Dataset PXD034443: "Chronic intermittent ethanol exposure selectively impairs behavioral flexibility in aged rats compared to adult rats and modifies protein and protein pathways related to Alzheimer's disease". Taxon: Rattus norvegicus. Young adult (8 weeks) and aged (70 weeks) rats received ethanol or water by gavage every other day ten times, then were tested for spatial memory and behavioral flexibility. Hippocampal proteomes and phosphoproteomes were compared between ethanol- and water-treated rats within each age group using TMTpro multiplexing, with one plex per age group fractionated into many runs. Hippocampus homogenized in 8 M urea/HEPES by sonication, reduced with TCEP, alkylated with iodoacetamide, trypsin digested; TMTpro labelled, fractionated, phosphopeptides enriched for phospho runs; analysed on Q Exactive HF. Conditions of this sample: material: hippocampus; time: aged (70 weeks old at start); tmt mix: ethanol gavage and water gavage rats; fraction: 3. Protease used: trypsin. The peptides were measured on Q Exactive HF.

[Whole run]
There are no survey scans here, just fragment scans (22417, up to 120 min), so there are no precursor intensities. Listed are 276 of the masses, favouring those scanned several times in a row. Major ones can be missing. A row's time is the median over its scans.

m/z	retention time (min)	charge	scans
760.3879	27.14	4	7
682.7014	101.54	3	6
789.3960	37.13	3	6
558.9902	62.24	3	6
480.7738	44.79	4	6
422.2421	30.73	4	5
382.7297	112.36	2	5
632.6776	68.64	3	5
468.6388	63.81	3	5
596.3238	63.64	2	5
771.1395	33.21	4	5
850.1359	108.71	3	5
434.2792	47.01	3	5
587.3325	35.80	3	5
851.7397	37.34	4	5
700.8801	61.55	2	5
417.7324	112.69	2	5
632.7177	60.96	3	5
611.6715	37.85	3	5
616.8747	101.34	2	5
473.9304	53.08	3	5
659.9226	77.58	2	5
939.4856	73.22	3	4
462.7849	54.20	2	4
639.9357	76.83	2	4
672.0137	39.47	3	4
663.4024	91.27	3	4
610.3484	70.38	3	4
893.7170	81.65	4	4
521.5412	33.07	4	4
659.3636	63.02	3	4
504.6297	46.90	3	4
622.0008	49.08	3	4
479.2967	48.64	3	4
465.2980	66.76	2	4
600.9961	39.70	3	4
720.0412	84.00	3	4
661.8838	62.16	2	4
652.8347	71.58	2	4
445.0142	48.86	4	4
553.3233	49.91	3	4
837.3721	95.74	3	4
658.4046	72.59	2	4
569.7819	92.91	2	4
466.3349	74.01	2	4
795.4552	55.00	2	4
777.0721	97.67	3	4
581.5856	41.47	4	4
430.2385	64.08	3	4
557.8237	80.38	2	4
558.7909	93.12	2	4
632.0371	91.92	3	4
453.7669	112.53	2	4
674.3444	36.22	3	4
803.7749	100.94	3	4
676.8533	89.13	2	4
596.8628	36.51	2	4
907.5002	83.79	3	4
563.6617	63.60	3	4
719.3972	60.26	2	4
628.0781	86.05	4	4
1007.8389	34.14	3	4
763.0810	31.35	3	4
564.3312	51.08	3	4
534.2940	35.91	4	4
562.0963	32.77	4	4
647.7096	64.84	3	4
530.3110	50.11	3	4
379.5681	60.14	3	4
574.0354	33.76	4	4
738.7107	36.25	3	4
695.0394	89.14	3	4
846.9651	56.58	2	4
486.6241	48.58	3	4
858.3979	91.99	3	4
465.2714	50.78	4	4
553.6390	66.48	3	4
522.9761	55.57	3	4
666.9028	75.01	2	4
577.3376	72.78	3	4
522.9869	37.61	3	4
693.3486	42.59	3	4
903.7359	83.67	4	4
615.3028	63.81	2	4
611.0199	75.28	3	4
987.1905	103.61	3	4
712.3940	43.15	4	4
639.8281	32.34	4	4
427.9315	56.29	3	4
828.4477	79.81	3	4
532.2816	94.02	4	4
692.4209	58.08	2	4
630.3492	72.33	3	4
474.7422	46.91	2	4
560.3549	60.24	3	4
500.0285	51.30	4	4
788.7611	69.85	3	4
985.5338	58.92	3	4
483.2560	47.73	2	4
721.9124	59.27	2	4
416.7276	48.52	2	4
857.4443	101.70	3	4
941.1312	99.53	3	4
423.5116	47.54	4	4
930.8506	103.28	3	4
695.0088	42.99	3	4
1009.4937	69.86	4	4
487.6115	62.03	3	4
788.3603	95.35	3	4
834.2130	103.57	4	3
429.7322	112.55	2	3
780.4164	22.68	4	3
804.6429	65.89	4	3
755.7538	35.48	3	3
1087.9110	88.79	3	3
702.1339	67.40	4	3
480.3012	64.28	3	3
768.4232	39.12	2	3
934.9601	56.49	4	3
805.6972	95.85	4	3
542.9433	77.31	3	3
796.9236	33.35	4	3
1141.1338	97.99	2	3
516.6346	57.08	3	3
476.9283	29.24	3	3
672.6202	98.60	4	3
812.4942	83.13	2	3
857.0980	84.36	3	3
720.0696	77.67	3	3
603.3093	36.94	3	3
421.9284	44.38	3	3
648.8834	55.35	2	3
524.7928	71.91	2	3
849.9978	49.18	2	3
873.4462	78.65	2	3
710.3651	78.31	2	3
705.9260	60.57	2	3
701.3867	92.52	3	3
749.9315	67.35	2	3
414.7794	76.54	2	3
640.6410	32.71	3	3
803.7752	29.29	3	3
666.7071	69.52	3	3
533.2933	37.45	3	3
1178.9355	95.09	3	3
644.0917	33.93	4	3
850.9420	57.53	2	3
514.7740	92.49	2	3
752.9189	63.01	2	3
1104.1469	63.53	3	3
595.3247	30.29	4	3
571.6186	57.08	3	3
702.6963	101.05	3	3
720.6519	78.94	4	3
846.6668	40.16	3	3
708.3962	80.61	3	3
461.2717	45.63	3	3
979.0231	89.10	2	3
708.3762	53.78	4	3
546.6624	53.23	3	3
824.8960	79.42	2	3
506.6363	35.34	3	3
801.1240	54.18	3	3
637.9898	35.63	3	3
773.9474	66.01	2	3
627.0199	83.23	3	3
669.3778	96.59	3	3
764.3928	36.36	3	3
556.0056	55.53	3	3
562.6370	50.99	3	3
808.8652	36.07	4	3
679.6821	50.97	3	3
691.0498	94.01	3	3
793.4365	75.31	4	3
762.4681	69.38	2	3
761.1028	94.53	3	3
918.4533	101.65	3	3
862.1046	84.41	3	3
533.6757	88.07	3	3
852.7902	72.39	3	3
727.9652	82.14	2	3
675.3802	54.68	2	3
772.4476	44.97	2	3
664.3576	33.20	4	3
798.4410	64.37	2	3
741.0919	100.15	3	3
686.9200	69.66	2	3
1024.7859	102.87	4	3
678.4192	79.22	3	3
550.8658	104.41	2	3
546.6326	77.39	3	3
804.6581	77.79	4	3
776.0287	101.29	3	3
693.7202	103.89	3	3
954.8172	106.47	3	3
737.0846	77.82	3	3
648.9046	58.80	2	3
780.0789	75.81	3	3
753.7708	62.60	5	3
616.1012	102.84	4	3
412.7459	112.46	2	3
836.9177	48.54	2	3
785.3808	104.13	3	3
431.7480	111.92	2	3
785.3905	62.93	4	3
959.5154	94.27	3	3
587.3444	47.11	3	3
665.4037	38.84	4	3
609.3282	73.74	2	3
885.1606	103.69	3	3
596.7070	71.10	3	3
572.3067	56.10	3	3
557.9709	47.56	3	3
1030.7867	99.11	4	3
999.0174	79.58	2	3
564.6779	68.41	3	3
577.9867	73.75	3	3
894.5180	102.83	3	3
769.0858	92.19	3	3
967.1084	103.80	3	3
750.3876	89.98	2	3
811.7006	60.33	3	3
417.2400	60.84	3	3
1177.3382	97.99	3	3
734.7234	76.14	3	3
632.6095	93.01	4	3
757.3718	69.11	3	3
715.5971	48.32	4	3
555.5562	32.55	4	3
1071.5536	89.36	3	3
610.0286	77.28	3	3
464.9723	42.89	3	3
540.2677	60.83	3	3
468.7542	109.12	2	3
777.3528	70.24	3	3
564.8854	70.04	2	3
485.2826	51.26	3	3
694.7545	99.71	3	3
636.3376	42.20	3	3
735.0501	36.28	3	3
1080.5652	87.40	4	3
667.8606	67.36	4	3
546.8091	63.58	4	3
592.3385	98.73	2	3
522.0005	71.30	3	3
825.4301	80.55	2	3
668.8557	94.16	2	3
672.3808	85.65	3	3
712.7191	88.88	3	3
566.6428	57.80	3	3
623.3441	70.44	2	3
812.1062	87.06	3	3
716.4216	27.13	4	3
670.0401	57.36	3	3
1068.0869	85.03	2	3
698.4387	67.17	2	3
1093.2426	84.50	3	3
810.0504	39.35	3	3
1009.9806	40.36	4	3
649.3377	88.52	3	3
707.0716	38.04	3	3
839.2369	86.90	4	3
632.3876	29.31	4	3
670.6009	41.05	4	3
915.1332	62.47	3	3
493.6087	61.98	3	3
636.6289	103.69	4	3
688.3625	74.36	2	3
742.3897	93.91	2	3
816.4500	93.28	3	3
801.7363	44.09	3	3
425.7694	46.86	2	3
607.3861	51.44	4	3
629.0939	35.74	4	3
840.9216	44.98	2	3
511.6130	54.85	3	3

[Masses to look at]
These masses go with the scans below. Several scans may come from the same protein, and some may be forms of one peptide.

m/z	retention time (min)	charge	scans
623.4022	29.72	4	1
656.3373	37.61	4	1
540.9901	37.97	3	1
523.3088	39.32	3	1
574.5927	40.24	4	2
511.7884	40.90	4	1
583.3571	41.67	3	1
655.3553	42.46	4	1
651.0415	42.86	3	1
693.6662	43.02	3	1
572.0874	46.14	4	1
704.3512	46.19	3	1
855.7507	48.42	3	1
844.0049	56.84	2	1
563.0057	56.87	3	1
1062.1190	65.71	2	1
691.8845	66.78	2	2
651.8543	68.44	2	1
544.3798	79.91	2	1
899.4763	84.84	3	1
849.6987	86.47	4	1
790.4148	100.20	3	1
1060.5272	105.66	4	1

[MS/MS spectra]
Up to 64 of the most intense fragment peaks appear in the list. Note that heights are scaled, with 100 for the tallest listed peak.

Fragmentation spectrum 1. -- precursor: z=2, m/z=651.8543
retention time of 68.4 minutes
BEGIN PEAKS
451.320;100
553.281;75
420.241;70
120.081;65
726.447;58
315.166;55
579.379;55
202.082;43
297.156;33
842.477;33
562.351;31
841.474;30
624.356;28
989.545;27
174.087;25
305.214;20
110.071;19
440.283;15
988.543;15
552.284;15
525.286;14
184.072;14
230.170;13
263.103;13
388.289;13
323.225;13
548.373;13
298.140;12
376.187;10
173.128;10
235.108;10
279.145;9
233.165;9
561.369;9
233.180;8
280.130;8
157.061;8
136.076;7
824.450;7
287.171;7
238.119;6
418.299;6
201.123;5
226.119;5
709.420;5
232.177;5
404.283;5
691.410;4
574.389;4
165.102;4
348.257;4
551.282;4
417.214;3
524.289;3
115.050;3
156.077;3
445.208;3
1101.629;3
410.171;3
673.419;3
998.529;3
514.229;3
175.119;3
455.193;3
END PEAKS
Best hit: NSLFDFQK(tmtpro)
Confidence: almost certain
Lower-ranked matches: none
Source protein: Fibrinogen alpha chain (Fga, P06399)
What each peak is:
451.320: y1
579.379: y2
726.447: y3
841.474: y4
988.543: y5
1101.629: y6
202.082: b2
315.166: b3
561.369: y2-H2O
562.351: y2-NH3
709.420: y3-NH3
824.450: y4-NH3
184.072: b2-H2O
297.156: b3-H2O
298.140: b3-NH3
445.208: b4-NH3
174.087: a2
287.171: a3
173.128: int(SL-CO)
201.123: int(SL)
235.108: int(FD-CO)
263.103: int(FD)
376.187: int(LFD)
410.171: int(FDF)
120.081: imm F
305.214: tag ion

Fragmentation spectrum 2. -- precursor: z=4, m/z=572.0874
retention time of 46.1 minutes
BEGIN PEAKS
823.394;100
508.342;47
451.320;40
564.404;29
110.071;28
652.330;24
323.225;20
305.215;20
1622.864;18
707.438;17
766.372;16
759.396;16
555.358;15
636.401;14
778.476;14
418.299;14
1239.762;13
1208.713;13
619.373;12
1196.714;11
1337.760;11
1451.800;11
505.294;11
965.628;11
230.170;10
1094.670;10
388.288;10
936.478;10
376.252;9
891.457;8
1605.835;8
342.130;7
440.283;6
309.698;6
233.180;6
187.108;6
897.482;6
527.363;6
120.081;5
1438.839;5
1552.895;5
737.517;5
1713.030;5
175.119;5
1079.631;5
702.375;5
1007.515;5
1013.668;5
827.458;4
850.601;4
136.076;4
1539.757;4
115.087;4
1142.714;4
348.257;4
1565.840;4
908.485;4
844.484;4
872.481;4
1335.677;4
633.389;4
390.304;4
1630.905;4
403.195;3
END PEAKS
Best hit: (tmtpro)-K(tmtpro)IDENENNGVLK(tmtpro)
Confidence: almost certain
Lower-ranked matches: none
Source protein: DDB1- and CUL4-associated factor 8 (Dcaf8, Q5U2M6)
What each peak is:
451.320: y1
564.404: y2
737.517: b1
850.601: b2
965.628: b3
1094.670: b4
1208.713: b5
1337.760: b6
1451.800: b7
1565.840: b8
1622.864: b9
1605.835: b9-NH3
305.215: tag ion
Further peaks fit a co-eluting peptide: (tmtpro)-AEM(ox)NGLAAQGK(tmtpro)/3 at m/z 571.99, with b2 505.294, y2 508.342, y3 636.401, b3 652.330, y4 707.438, b4 766.372, y5 778.476, b5 823.394, b6 936.478, b7 1007.515

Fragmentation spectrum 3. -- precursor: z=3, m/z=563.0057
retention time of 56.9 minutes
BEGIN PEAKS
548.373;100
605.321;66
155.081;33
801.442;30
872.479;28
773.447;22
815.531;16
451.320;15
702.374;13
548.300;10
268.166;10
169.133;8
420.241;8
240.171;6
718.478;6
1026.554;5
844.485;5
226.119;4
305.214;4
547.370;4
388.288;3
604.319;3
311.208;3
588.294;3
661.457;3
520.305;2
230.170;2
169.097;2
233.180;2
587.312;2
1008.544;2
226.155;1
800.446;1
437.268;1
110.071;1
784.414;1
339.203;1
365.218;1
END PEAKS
Best hit: (tmtpro)-DQGPVAPGLPK(tmtpro)
Confidence: almost certain
Lower-ranked matches: none
Source protein: Microtubule-associated protein 6 (Map6, Q63560)
What each peak is:
451.320: y1
548.373: y2
661.457: y3
718.478: y4
815.531: y5
420.241: b1
548.300: b2
605.321: b3
702.374: b4
801.442: b5
872.479: b6
1026.554: b8
587.312: b3-H2O
588.294: b3-NH3
784.414: b5-NH3
1008.544: b8-H2O
520.305: a2
773.447: a5
844.485: a6
155.081: int(GP)
169.097: int(AP)
226.119: int(APG)
268.166: int(PVA)
339.203: int(APGL)
365.218: int(PVAP)
305.214: tag ion

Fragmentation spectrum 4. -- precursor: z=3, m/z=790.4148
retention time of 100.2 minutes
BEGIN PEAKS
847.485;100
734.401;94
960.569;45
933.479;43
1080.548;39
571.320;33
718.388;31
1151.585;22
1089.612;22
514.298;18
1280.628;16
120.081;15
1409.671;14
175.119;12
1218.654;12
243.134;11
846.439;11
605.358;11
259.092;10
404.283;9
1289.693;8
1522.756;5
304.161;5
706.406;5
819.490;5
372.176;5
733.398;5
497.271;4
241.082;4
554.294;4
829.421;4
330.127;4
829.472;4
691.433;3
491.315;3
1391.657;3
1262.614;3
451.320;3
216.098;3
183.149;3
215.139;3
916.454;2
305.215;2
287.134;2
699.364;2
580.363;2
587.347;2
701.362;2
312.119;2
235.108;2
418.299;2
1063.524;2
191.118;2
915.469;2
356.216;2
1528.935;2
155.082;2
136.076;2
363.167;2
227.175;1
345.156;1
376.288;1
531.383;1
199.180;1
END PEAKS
Best hit: (tmtpro)-VSNELLEEAFSQFGPIER
Confidence: almost certain
Lower-ranked matches: none
Source protein: Splicing factor proline and glutamine rich (Sfpq, A0ABZ3NND6)
What each peak is:
175.119: y1
304.161: y2
514.298: y4
571.320: y5
718.388: y6
846.439: y7
933.479: y8
1080.548: y9
1151.585: y10
1280.628: y11
1409.671: y12
1522.756: y13
404.283: b1
491.315: b2
605.358: b3
734.401: b4
847.485: b5
960.569: b6
1089.612: b7
1218.654: b8
1289.693: b9
287.134: y2-NH3
497.271: y4-NH3
554.294: y5-NH3
701.362: y6-NH3
829.421: y7-NH3
915.469: y8-H2O
916.454: y8-NH3
1063.524: y9-NH3
1262.614: y11-H2O
1391.657: y12-H2O
587.347: b3-H2O
829.472: b5-H2O
376.288: a1
706.406: a4
819.490: a5
155.082: int(GP)
199.180: int(LL-CO)
215.139: int(EL-CO)
216.098: int(SQ)
227.175: int(LL)
235.108: int(FS)
241.082: int(EE-H2O)
243.134: int(EL)
259.092: int(EE)
312.119: int(EEA-H2O)
330.127: int(EEA)
345.156: int(FSQ-H2O)
356.216: int(ELL)
363.167: int(FSQ)
372.176: int(LEE)
120.081: imm F
305.215: tag ion

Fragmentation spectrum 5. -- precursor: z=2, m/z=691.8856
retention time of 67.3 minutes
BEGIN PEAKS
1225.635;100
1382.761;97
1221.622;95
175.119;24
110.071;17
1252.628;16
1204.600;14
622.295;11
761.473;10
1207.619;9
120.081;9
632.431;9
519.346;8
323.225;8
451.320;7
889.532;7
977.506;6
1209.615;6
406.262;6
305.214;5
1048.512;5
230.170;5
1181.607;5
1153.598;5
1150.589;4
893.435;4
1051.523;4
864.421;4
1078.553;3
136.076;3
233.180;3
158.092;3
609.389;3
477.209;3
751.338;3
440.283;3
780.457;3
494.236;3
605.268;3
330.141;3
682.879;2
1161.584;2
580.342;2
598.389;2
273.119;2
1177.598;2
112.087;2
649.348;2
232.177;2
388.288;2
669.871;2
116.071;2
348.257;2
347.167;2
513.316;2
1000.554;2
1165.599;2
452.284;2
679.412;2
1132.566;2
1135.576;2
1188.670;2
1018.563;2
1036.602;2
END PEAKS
Best hit: (tmtpro)-TLLEQFGDR
Confidence: almost certain
Lower-ranked matches: none
Source protein: Ubiquitin carboxyl-terminal hydrolase 25 (Usp25, A0A8I5ZPF8)
What each peak is:
175.119: y1
347.167: y3
494.236: y4
622.295: y5
751.338: y6
864.421: y7
977.506: y8
406.262: b1
519.346: b2
632.431: b3
761.473: b4
889.532: b5
1036.602: b6
158.092: y1-NH3
273.119: y2-NH3
330.141: y3-NH3
477.209: y4-NH3
605.268: y5-NH3
682.879: prec-H2O^2
1382.761: prec
112.087: imm R-NH3
120.081: imm F
305.214: tag ion

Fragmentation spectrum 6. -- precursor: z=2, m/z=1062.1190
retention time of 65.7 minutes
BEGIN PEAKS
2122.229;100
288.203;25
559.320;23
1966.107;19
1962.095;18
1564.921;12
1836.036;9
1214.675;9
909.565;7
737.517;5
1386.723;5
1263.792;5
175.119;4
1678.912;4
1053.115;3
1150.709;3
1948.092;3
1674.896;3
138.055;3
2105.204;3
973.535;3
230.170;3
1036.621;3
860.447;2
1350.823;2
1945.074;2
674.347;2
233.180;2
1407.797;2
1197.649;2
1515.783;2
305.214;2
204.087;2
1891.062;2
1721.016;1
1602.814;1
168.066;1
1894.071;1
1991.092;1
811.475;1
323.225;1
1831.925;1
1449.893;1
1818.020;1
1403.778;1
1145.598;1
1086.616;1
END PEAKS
Best hit: (tmtpro)-K(tmtpro)GDQILSVN(deam)GVDLR
Confidence: almost certain
Lower-ranked matches: none
Source protein: Disks large homolog 4 (Dlg4, P31016)
What each peak is:
175.119: y1
288.203: y2
559.320: y5
674.347: y6
860.447: y8
973.535: y9
1086.616: y10
1214.675: y11
1386.723: y13
737.517: b1
909.565: b3
1150.709: b5
1263.792: b6
1350.823: b7
1449.893: b8
1564.921: b9
811.475: b10^2
1721.016: b11
1836.036: b12
1197.649: y11-NH3
1818.020: b12-H2O
1053.115: prec-H2O^2
305.214: tag ion

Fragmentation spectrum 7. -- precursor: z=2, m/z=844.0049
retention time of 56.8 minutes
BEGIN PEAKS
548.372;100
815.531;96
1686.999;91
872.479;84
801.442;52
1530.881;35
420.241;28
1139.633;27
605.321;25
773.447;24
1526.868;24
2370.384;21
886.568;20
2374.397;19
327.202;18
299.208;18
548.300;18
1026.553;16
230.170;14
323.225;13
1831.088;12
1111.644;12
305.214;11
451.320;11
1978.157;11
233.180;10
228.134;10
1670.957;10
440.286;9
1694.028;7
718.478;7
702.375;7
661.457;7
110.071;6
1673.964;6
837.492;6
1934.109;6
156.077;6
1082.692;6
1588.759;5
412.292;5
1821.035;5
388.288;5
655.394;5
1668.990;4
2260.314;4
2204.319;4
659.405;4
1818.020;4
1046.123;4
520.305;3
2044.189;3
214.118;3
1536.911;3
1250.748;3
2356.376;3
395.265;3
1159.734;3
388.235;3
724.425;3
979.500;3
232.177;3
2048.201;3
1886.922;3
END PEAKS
The same neutral mass as scan 3, at another charge and at about the same time. Shared peaks include scan 3's b5, b6, b8, y1, y2, y3, y4 and y5.
Best hit: (tmtpro)-DQGPVAPGLPK(tmtpro)
Confidence: almost certain
Lower-ranked matches: none
Source protein: Microtubule-associated protein 6 (Map6, Q63560)
What each peak is:
451.320: y1
548.372: y2
661.457: y3
718.478: y4
815.531: y5
886.568: y6
1082.692: y8
420.241: b1
548.300: b2
605.321: b3
702.375: b4
801.442: b5
872.479: b6
1026.553: b8
1139.633: b9
1250.748: y10-NH3
520.305: a2
773.447: a5
1111.644: a9
1686.999: prec
305.214: tag ion

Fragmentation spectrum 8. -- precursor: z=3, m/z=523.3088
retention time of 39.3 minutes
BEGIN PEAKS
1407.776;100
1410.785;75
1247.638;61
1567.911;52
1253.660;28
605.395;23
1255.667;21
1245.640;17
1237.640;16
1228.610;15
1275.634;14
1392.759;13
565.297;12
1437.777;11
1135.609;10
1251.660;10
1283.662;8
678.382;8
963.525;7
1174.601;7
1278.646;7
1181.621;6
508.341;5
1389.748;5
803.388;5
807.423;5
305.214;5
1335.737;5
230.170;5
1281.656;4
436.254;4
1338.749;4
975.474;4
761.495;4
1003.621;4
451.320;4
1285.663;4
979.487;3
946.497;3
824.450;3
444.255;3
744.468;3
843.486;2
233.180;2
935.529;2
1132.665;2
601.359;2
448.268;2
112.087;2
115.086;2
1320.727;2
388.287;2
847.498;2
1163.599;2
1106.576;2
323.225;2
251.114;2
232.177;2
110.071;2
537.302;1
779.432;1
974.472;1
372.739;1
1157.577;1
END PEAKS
Best hit: (tmtpro)-MELERPGK(tmtpro)
Confidence: highly likely
Lower-ranked matches: none
Source protein: Fibrinogen alpha chain (Fga, P06399)
What each peak is:
451.320: y1
508.341: y2
605.395: y3
761.495: y4
1003.621: y6
1132.665: y7
436.254: b1
565.297: b2
678.382: b3
807.423: b4
963.525: b5
744.468: y4-NH3
372.739: y4-NH3^2
946.497: b5-NH3
537.302: a2
779.432: a4
935.529: a5
1567.911: prec
112.087: imm R-NH3
305.214: tag ion

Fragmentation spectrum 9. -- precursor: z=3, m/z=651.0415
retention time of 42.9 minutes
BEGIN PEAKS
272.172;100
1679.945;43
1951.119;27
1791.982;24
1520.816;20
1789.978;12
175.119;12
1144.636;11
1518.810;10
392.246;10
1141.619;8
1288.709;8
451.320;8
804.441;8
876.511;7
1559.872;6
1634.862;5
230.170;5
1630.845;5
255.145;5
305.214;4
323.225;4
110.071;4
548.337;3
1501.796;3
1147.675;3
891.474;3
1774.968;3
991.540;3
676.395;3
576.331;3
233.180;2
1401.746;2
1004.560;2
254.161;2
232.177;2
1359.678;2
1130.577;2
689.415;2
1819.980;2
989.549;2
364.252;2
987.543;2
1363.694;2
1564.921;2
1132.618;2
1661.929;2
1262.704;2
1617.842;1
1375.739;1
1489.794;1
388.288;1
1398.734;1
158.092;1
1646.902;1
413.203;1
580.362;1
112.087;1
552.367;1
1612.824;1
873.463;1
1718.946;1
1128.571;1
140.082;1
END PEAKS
Best hit: (tmtpro)-SPSIDSIQK(tmtpro)DPR
Confidence: almost certain
Lower-ranked matches: none
Source protein: Catenin delta 2 (Ctnnd2, F1M787)
What each peak is:
175.119: y1
272.172: y2
1147.675: y7
1262.704: y8
1559.872: y11
392.246: b1
576.331: b3
689.415: b4
804.441: b5
891.474: b6
1004.560: b7
1132.618: b8
1564.921: b9
1679.945: b10
158.092: y1-NH3
254.161: y2-H2O
255.145: y2-NH3
873.463: b6-H2O
1661.929: b10-H2O
364.252: a1
548.337: a3
1951.119: prec
413.203: int(PSID)
676.395: int(QK(tmtpro)D)
112.087: imm R-NH3
305.214: tag ion

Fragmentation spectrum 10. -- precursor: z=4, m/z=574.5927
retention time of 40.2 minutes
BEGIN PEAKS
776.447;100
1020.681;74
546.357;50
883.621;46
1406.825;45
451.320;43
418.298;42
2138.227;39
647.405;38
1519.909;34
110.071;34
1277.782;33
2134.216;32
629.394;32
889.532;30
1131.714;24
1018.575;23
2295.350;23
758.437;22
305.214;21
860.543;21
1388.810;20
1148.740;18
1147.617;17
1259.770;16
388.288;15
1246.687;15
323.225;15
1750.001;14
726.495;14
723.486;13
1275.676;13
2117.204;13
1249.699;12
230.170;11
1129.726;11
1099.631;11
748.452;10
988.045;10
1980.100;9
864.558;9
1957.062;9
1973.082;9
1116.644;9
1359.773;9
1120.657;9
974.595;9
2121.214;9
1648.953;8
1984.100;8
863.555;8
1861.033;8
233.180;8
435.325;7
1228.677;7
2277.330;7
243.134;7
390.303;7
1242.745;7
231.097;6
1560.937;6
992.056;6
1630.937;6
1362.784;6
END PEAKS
Best hit: (tmtpro)-LQTELEEQHK(tmtpro)K(tmtpro)
Confidence: almost certain
Lower-ranked matches: none
Source protein: Family with sequence similarity 184, member A (Fam184a, A0A8I5ZS46)
What each peak is:
451.320: y1
883.621: y2
1020.681: y3
1148.740: y4
1277.782: y5
1406.825: y6
1519.909: y7
1648.953: y8
1750.001: y9
418.298: b1
546.357: b2
647.405: b3
776.447: b4
889.532: b5
1018.575: b6
1147.617: b7
1275.676: b8
1131.714: y4-NH3
1259.770: y5-H2O
1388.810: y6-H2O
1630.937: y8-H2O
1861.033: y10-NH3
629.394: b3-H2O
758.437: b4-H2O
390.303: a1
748.452: a4
2295.350: prec
231.097: int(TE)
243.134: int(EL)
110.071: imm H
305.214: tag ion

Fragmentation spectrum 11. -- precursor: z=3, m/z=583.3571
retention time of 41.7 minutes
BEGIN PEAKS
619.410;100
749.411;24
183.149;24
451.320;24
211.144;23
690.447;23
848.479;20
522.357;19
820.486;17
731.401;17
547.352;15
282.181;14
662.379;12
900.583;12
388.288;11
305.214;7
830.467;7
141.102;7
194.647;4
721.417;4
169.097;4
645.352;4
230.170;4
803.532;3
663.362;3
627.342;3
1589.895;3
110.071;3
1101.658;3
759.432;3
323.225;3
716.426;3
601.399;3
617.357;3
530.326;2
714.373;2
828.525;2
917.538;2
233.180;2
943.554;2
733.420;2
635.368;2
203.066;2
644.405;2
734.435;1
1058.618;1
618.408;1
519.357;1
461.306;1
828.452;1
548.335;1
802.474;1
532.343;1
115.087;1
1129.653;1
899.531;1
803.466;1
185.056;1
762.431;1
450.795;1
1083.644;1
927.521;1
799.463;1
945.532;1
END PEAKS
Best hit: NK(tmtpro)DSVPLAPAK(tmtpro)
Confidence: almost certain
Lower-ranked matches: none
Source protein: Microtubule-associated protein 6 (Map6, Q63560)
What each peak is:
451.320: y1
522.357: y2
619.410: y3
690.447: y4
803.532: y5
900.583: y6
450.795: y6^2
547.352: b2
662.379: b3
749.411: b4
848.479: b5
945.532: b6
1058.618: b7
1129.653: b8
601.399: y3-H2O
530.326: b2-NH3
645.352: b3-NH3
731.401: b4-H2O
830.467: b5-H2O
927.521: b6-H2O
519.357: a2
721.417: a4
820.486: a5
917.538: a6
1101.658: a8
141.102: int(AP-CO)
169.097: int(AP)
183.149: int(PL-CO)
185.056: int(DS-H2O)
203.066: int(DS)
211.144: int(PL)
282.181: int(PLA)
548.335: int(K(tmtpro)D)
617.357: int(K(tmtpro)DS-H2O)
635.368: int(K(tmtpro)DS)
734.435: int(K(tmtpro)DSV)
305.214: tag ion

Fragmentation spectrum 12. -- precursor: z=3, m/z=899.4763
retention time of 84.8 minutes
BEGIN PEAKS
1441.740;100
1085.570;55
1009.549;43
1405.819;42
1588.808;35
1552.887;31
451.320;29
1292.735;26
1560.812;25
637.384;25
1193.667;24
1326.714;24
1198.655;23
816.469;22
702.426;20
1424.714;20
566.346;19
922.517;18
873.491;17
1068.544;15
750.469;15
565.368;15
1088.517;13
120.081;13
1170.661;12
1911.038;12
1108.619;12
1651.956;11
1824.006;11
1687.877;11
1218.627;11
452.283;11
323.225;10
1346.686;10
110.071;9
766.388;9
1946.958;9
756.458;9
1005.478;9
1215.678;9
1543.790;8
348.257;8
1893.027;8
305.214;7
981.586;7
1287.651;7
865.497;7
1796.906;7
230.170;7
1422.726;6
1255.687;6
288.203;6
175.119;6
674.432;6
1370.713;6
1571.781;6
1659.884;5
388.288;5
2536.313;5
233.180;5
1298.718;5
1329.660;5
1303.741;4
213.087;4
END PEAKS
Best hit: (tmtpro)-FLHNGPDLQDFVSGDLADK(tmtpro)
Confidence: almost certain
Lower-ranked matches: none
Source protein: Lipoyl synthase, mitochondrial (Lias, Q5XIH4)
What each peak is:
451.320: y1
566.346: y2
637.384: y3
750.469: y4
865.497: y5
922.517: y6
1009.549: y7
1108.619: y8
1255.687: y9
1370.713: y10
452.283: b1
565.368: b2
702.426: b3
816.469: b4
873.491: b5
1085.570: b7
1198.655: b8
1326.714: b9
1441.740: b10
1588.808: b11
1687.877: b12
1946.958: b15
1068.544: b7-NH3
1424.714: b10-NH3
1571.781: b11-NH3
674.432: a3
1170.661: a8
1298.718: a9
1560.812: a11
1659.884: a12
213.087: int(PD)
110.071: imm H
120.081: imm F
305.214: tag ion

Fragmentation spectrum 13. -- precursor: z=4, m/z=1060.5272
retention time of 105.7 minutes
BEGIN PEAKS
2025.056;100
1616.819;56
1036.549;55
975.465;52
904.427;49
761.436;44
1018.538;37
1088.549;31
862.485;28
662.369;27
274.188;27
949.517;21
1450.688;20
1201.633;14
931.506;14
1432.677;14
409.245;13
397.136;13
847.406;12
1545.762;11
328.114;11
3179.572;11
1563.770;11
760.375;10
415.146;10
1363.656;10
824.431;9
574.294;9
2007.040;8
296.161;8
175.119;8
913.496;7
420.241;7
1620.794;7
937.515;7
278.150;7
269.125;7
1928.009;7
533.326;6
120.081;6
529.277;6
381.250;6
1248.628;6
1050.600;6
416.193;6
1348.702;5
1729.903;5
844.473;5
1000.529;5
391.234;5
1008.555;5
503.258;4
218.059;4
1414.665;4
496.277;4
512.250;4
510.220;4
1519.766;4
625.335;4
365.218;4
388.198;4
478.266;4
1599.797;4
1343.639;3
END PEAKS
Best hit: (tmtpro)-DIEVTSSPDDSIGC(cam)LSFSPPTLPGNFLIAGSWANDVR
Confidence: almost certain
Lower-ranked matches: none
Source protein: mRNA export factor (Rae1, Q3SWS8)
What each peak is:
175.119: y1
274.188: y2
503.258: y4
574.294: y5
760.375: y6
847.406: y7
904.427: y8
975.465: y9
1088.549: y10
1201.633: y11
1348.702: y12
1519.766: y14
1616.819: y15
1729.903: y16
1928.009: y18
2025.056: y19
420.241: b1
533.326: b2
662.369: b3
761.436: b4
862.485: b5
949.517: b6
1036.549: b7
1248.628: b9
1363.656: b10
1450.688: b11
1563.770: b12
1620.794: b13
1599.797: y15-NH3
2007.040: y19-H2O
844.473: b5-H2O
931.506: b6-H2O
1018.538: b7-H2O
1432.677: b11-H2O
1545.762: b12-H2O
1008.555: a7
218.059: int(GC(cam))
269.125: int(PGN)
278.150: int(PPT-H2O)
296.161: int(PPT)
328.114: int(PDD)
409.245: int(PPTL)
415.146: int(SPDD)
416.193: int(PGNF)
529.277: int(PGNFL)
120.081: imm F

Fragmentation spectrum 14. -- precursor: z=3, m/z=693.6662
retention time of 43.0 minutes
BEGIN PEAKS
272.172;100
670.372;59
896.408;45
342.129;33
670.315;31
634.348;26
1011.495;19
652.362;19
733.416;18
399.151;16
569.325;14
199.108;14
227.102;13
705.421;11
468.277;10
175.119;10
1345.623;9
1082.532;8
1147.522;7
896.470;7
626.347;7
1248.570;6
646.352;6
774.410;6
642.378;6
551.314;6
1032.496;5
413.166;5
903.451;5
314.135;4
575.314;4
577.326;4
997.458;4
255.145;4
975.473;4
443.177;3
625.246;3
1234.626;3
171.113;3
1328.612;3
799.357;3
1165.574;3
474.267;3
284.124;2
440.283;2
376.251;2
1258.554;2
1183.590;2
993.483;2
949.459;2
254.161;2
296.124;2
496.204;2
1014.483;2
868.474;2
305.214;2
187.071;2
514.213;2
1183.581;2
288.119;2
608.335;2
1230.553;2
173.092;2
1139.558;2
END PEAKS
Best hit: (tmtpro)-YTTPEDATPEPGEDPR
Confidence: almost certain
Lower-ranked matches: none
Source protein: Guanine nucleotide-binding protein G(s) subunit alpha isoforms XLas (Gnas, Q63803)
What each peak is:
175.119: y1
272.172: y2
670.315: y6
799.357: y7
896.408: y8
997.458: y9
468.277: b1
569.325: b2
670.372: b3
896.470: b5
1011.495: b6
1082.532: b7
1183.581: b8
254.161: y2-H2O
255.145: y2-NH3
551.314: b2-H2O
652.362: b3-H2O
993.483: b6-H2O
1165.574: b8-H2O
440.283: a1
642.378: a3
868.474: a5
171.113: int(TP-CO)
173.092: int(AT)
187.071: int(DA)
199.108: int(TP)
227.102: int(PE)
284.124: int(EPG)
288.119: int(DAT)
342.129: int(PED)
399.151: int(PGED)
413.166: int(PEDA)
443.177: int(TPED)
496.204: int(PGEDP)
514.213: int(PEDAT)
625.246: int(PEPGED)
305.214: tag ion

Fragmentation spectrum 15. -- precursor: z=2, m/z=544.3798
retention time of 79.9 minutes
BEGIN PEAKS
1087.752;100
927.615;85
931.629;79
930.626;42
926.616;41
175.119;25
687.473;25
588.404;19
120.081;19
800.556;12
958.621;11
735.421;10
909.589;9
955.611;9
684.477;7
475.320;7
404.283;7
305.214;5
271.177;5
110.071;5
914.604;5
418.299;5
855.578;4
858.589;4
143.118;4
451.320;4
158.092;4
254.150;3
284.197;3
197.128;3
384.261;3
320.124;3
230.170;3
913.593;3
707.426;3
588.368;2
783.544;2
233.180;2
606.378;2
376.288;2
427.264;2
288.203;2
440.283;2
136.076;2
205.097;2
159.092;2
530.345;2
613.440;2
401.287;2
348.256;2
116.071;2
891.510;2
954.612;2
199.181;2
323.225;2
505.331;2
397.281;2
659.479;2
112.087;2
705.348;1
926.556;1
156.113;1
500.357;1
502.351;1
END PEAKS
Best hit: (tmtpro)-VALVLLR
Confidence: about even
Lower-ranked matches: (tmtpro)-VAIVLLR - about even
Leucine and isoleucine cannot be told apart here.
Source protein: TBC1 domain family, member 10b (Predicted) (Tbc1d10b, A6I9M3)
What each peak is, assuming the first:
175.119: y1
288.203: y2
401.287: y3
500.357: y4
613.440: y5
684.477: y6
404.283: b1
475.320: b2
588.404: b3
687.473: b4
800.556: b5
158.092: y1-NH3
271.177: y2-NH3
384.261: y3-NH3
376.288: a1
659.479: a4
1087.752: prec
112.087: imm R-NH3
305.214: tag ion

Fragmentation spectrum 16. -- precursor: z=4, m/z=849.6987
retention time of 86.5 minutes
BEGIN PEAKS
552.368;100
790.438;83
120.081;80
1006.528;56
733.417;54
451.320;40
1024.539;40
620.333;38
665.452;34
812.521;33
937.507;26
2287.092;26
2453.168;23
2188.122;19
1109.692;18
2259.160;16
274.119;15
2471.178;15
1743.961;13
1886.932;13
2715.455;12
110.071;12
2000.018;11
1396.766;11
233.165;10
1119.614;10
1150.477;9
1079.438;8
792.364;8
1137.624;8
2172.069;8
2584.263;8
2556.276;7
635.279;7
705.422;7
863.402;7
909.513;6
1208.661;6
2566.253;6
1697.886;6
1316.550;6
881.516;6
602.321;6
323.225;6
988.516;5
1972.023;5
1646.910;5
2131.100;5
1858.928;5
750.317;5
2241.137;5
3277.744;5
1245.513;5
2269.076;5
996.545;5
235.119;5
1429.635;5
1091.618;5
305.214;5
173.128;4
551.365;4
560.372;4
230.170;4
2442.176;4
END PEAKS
Best hit: (tmtpro)-GNSGLGFSIAGGTDNPHIGDDPSIFITK(tmtpro)
Confidence: almost certain
Lower-ranked matches: none
Source protein: Disks large homolog 4 (Dlg4, P31016)
What each peak is:
451.320: y1
552.368: y2
665.452: y3
812.521: y4
1109.692: y7
1396.766: y10
1646.910: y12
1743.961: y13
2131.100: y17
2188.122: y18
2259.160: y19
620.333: b4
733.417: b5
790.438: b6
937.507: b7
1024.539: b8
1137.624: b9
1208.661: b10
1886.932: b17
2000.018: b18
2172.069: b20
2287.092: b21
2471.178: b23
2584.263: b24
2241.137: y19-H2O
602.321: b4-H2O
1006.528: b8-H2O
1119.614: b9-H2O
2269.076: b21-H2O
2453.168: b23-H2O
2566.253: b24-H2O
705.422: a5
909.513: a7
996.545: a8
1858.928: a17
1972.023: a18
2556.276: a24
235.119: int(PH)
635.279: int(PHIGDD)
110.071: imm H
120.081: imm F
305.214: tag ion

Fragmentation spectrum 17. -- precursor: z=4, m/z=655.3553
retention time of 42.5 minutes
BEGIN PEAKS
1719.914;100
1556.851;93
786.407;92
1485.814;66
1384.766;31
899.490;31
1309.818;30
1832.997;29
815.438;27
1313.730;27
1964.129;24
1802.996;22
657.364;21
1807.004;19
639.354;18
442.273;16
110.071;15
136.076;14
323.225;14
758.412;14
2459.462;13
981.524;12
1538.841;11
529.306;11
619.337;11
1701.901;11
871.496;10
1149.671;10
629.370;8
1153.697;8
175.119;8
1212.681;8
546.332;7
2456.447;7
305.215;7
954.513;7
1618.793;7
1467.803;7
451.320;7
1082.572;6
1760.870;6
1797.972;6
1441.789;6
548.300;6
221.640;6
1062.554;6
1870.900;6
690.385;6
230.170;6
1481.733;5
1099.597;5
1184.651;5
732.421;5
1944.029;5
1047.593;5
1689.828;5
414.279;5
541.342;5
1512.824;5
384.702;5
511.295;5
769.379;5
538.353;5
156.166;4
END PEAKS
Best hit: (tmtpro)-HSQELYATATLQRPGSLAAGSR
Confidence: almost certain
Lower-ranked matches: none
Source protein: Catenin delta 2 (Ctnnd2, F1M787)
What each peak is:
175.119: y1
815.438: y9
1099.597: y11
1212.681: y12
1313.730: y13
1384.766: y14
1485.814: y15
1556.851: y16
1719.914: y17
1832.997: y18
981.524: y19^2
442.273: b1
221.640: b1^2
529.306: b2
657.364: b3
786.407: b4
899.490: b5
1062.554: b6
954.513: y10-NH3
1082.572: y11-NH3
1467.803: y15-H2O
1538.841: y16-H2O
1701.901: y17-H2O
1944.029: y19-H2O
511.295: b2-H2O
639.354: b3-H2O
769.379: b4-NH3
384.702: b4-H2O^2
414.279: a1
629.370: a3
758.412: a4
871.496: a5
110.071: imm H
136.076: imm Y
305.215: tag ion

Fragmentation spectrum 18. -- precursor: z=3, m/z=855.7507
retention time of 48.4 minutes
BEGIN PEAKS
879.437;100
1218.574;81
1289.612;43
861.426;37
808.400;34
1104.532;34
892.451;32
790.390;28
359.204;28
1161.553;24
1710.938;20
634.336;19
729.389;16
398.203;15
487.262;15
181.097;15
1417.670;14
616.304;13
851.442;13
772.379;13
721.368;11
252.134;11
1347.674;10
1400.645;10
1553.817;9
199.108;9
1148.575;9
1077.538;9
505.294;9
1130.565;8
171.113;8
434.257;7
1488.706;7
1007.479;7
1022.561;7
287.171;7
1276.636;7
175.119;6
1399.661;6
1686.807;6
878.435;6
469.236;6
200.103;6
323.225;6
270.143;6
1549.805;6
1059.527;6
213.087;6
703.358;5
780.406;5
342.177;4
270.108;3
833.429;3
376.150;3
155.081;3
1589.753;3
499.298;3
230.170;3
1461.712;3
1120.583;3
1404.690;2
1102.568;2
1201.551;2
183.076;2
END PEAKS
Best hit: (tmtpro)-EAESSAPTAQAGGPDYLEQPSR
Confidence: almost certain
Lower-ranked matches: none
Source protein: Ubiquitin carboxyl-terminal hydrolase 25 (Usp25, A0A8I5ZPF8)
What each peak is:
175.119: y1
359.204: y3
487.262: y4
616.304: y5
729.389: y6
892.451: y7
1007.479: y8
1104.532: y9
1161.553: y10
1218.574: y11
1289.612: y12
1417.670: y13
1488.706: y14
1589.753: y15
1686.807: y16
434.257: b1
505.294: b2
634.336: b3
721.368: b4
808.400: b5
879.437: b6
1077.538: b8
1148.575: b9
1276.636: b10
1347.674: b11
1404.690: b12
1461.712: b13
342.177: y3-NH3
1201.551: y11-NH3
1399.661: y13-H2O
1400.645: y13-NH3
703.358: b4-H2O
790.390: b5-H2O
861.426: b6-H2O
1059.527: b8-H2O
1130.565: b9-H2O
780.406: a5
851.442: a6
1120.583: a9
155.081: int(GP)
171.113: int(PT-CO)
181.097: int(PT-H2O)
199.108: int(PT)
200.103: int(AQ)
213.087: int(PD)
252.134: int(APT-H2O)
270.108: int(GPD)
270.143: int(APT)
376.150: int(PDY)
398.203: int(PTAQ)

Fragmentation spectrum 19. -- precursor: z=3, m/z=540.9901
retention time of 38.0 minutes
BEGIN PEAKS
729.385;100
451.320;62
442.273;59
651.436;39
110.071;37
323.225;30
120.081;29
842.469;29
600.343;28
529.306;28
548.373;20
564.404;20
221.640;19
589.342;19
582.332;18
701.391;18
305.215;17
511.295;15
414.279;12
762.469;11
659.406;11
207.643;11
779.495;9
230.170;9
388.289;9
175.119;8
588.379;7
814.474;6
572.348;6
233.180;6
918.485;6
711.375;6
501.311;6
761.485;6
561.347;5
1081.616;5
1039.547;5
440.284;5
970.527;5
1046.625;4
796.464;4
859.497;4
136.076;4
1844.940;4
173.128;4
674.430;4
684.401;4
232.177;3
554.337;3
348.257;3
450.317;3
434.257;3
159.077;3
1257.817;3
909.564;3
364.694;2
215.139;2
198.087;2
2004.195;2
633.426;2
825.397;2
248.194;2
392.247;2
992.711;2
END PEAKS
Best hit: (tmtpro)-HSAELQSLK(tmtpro)
Confidence: almost certain
Lower-ranked matches: none
Source protein: Family with sequence similarity 184, member A (Fam184a, A0A8I5ZS46)
What each peak is:
451.320: y1
564.404: y2
651.436: y3
779.495: y4
442.273: b1
221.640: b1^2
529.306: b2
600.343: b3
729.385: b4
842.469: b5
970.527: b6
633.426: y3-H2O
761.485: y4-H2O
762.469: y4-NH3
511.295: b2-H2O
582.332: b3-H2O
711.375: b4-H2O
1039.547: b7-H2O
414.279: a1
501.311: a2
572.348: a3
701.391: a4
814.474: a5
159.077: int(SA)
110.071: imm H
305.215: tag ion

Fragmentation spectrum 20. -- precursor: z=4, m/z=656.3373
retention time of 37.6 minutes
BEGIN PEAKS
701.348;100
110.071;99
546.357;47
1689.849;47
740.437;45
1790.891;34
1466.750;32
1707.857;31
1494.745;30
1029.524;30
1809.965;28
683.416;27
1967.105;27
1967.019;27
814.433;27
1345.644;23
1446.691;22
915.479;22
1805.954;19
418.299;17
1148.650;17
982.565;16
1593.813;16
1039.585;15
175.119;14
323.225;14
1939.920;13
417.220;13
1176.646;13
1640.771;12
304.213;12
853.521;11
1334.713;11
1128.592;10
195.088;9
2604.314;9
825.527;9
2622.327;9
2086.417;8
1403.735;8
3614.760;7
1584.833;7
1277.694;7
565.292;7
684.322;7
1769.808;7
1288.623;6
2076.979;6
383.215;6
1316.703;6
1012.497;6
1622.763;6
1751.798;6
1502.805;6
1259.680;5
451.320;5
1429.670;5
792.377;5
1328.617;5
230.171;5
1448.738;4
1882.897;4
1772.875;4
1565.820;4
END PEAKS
Best hit: (tmtpro)-LQHGLEGHTGC(cam)VNTLHFNQR
Confidence: almost certain
Lower-ranked matches: none
Source protein: DDB1- and CUL4-associated factor 8 (Dcaf8, Q5U2M6)
What each peak is:
175.119: y1
417.220: y3
701.348: y5
814.433: y6
915.479: y7
1029.524: y8
1128.592: y9
1288.623: y10
1345.644: y11
1446.691: y12
792.377: y13^2
1640.771: y14
1769.808: y15
1882.897: y16
1939.920: y17
2076.979: y18
418.299: b1
546.357: b2
683.416: b3
740.437: b4
853.521: b5
982.565: b6
1039.585: b7
1176.646: b8
1277.694: b9
1334.713: b10
1494.745: b11
1593.813: b12
1707.857: b13
684.322: y5-NH3
1012.497: y8-NH3
1328.617: y11-NH3
1429.670: y12-NH3
1622.763: y14-H2O
1751.798: y15-H2O
1259.680: b9-H2O
1316.703: b10-H2O
1689.849: b13-H2O
1790.891: b14-H2O
825.527: a5
1148.650: a8
1466.750: a11
1565.820: a12
2622.327: prec
195.088: int(HG)
110.071: imm H

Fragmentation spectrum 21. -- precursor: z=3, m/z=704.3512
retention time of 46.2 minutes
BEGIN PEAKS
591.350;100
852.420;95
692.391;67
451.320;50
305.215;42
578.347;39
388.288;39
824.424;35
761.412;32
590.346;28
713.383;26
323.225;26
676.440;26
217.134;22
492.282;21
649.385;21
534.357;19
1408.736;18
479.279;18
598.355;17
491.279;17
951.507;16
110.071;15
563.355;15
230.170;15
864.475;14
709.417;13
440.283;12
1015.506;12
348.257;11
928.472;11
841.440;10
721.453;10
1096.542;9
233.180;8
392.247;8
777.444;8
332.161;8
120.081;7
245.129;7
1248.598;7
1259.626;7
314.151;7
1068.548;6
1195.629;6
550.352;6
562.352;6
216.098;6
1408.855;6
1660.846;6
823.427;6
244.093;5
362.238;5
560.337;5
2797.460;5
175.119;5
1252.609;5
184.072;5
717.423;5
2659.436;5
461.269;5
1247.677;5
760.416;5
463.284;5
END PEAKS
Best hit: (tmtpro)-SSVNC(cam)PFSSQDM(ox)K(tmtpro)
Confidence: almost certain
Lower-ranked matches: none
Source protein: ATP-dependent RNA helicase A (Dhx9, A0A8I6ABZ7)
What each peak is:
451.320: y1
598.355: y2
713.383: y3
841.440: y4
928.472: y5
1015.506: y6
1259.626: y8
392.247: b1
479.279: b2
578.347: b3
692.391: b4
852.420: b5
1096.542: b7
534.357: y2-CH4SO
649.385: y3-CH4SO
777.444: y4-CH4SO
823.427: y4-H2O
864.475: y5-CH4SO
951.507: y6-CH4SO
1195.629: y8-CH4SO
461.269: b2-H2O
560.337: b3-H2O
550.352: a3
824.424: a5
1068.548: a7
314.151: int(PFS-H2O)
332.161: int(PFS)
120.081: imm F
305.215: tag ion

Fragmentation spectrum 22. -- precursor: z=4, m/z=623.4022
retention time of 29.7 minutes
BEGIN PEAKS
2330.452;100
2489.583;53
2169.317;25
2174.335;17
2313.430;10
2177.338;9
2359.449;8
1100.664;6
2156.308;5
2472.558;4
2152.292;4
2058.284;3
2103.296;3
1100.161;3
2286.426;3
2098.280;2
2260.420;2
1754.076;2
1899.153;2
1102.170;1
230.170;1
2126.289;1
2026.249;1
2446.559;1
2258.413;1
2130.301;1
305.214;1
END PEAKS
Best hit: (tmtpro)-K(tmtpro)TSTSQK(tmtpro)PLRK(tmtpro)
Confidence: about even
Lower-ranked matches: none
Source protein: Microtubule-associated protein 6 (Map6, Q63560), if the peptide is right
What each peak is:
1754.076: y10
305.214: tag ion

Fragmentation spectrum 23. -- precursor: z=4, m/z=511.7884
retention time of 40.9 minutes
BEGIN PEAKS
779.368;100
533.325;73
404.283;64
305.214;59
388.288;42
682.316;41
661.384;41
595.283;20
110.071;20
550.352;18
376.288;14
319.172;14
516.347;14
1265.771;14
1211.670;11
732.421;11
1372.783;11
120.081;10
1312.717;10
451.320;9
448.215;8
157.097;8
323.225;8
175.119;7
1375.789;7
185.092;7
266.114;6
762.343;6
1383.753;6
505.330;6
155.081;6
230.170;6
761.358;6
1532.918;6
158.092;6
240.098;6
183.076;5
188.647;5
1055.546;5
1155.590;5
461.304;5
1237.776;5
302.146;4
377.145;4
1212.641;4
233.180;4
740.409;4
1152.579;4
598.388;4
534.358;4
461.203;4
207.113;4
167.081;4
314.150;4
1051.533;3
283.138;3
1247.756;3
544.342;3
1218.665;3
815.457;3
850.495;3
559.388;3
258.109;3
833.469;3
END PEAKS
Best hit: (tmtpro)-VEQATK(tmtpro)PSFESGR
Confidence: almost certain
Lower-ranked matches: none
Source protein: RNA-binding motif protein, X chromosome (Rbmx, Q4V898) (or a close relative)
What each peak is:
175.119: y1
319.172: y3
448.215: y4
595.283: y5
682.316: y6
779.368: y7
1211.670: y8
1312.717: y9
1383.753: y10
404.283: b1
533.325: b2
661.384: b3
732.421: b4
833.469: b5
1265.771: b6
158.092: y1-NH3
302.146: y3-NH3
761.358: y7-H2O
762.343: y7-NH3
815.457: b5-H2O
1247.756: b6-H2O
376.288: a1
505.330: a2
1237.776: a6
157.097: int(PS-CO)
167.081: int(PS-H2O)
185.092: int(PS)
240.098: int(EQ-H2O)
258.109: int(EQ)
461.203: int(PSFE)
516.347: int(TK(tmtpro)-H2O)
534.358: int(TK(tmtpro))
120.081: imm F
305.214: tag ion

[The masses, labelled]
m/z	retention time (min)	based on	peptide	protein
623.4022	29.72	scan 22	(tmtpro)-K(tmtpro)TSTSQK(tmtpro)PLRK(tmtpro) (uncertain)	Map6, if the peptide is right
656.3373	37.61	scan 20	(tmtpro)-LQHGLEGHTGC(cam)VNTLHFNQR	Dcaf8
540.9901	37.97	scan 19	(tmtpro)-HSAELQSLK(tmtpro)	Fam184a
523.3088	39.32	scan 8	(tmtpro)-MELERPGK(tmtpro)	Fga
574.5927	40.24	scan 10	(tmtpro)-LQTELEEQHK(tmtpro)K(tmtpro)	Fam184a
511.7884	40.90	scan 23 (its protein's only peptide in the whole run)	(tmtpro)-VEQATK(tmtpro)PSFESGR	Rbmx (or a close relative) (rests on one peptide)
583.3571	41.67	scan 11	NK(tmtpro)DSVPLAPAK(tmtpro)	Map6
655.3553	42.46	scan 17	(tmtpro)-HSQELYATATLQRPGSLAAGSR	Ctnnd2
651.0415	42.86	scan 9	(tmtpro)-SPSIDSIQK(tmtpro)DPR	Ctnnd2
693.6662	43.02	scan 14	(tmtpro)-YTTPEDATPEPGEDPR	Gnas
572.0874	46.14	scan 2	(tmtpro)-K(tmtpro)IDENENNGVLK(tmtpro)	Dcaf8
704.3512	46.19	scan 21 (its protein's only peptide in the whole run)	(tmtpro)-SSVNC(cam)PFSSQDM(ox)K(tmtpro)	Dhx9 (rests on one peptide)
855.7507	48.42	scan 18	(tmtpro)-EAESSAPTAQAGGPDYLEQPSR	Usp25
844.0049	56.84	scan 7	(tmtpro)-DQGPVAPGLPK(tmtpro)	Map6
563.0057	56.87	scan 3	(tmtpro)-DQGPVAPGLPK(tmtpro)	Map6
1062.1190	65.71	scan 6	(tmtpro)-K(tmtpro)GDQILSVN(deam)GVDLR	Dlg4
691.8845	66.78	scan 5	(tmtpro)-TLLEQFGDR	Usp25
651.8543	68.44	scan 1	NSLFDFQK(tmtpro)	Fga
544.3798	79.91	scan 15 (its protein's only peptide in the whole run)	(tmtpro)-VALVLLR (I or L uncertain)	Tbc1d10b (rests on one peptide)
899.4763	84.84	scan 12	(tmtpro)-FLHNGPDLQDFVSGDLADK(tmtpro)	Lias
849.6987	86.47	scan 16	(tmtpro)-GNSGLGFSIAGGTDNPHIGDDPSIFITK(tmtpro)	Dlg4
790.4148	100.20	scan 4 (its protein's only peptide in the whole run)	(tmtpro)-VSNELLEEAFSQFGPIER	Sfpq (rests on one peptide)
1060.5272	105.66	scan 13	(tmtpro)-DIEVTSSPDDSIGC(cam)LSFSPPTLPGNFLIAGSWANDVR	Rae1

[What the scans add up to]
- Scans 1 and 8: 2 peptides of Fibrinogen alpha chain (Fga, P06399). These scans cover residues 91-98 and 260-267 of its 782 residues.
- Scans 2 and 20: 2 peptides of DDB1- and CUL4-associated factor 8 (Dcaf8, Q5U2M6). These scans cover residues 179-198 and 357-368 of its 591 residues.
- Scans 3, 7 and 11: 2 peptides of Microtubule-associated protein 6 (Map6, Q63560). These scans cover residues 635-645 and 723-733 of its 952 residues. Scan 22 may belong here too.
- Scans 5 and 18: 2 peptides of Ubiquitin carboxyl-terminal hydrolase 25 (Usp25, A0A8I5ZPF8). These scans cover residues 725-746 and 894-902 of its 1125 residues.
- Scans 6 and 16: 2 peptides of Disks large homolog 4 (Dlg4, P31016). These scans cover residues 71-98 and 355-368 of its 724 residues.
- Scans 9 and 17: 2 peptides of Catenin delta 2 (Ctnnd2, F1M787). These scans cover residues 372-393 and 529-540 of its 1247 residues.
- Scans 10 and 19: 2 peptides of Family with sequence similarity 184, member A (Fam184a, A0A8I5ZS46). These scans cover residues 511-521 and 794-802 of its 1122 residues.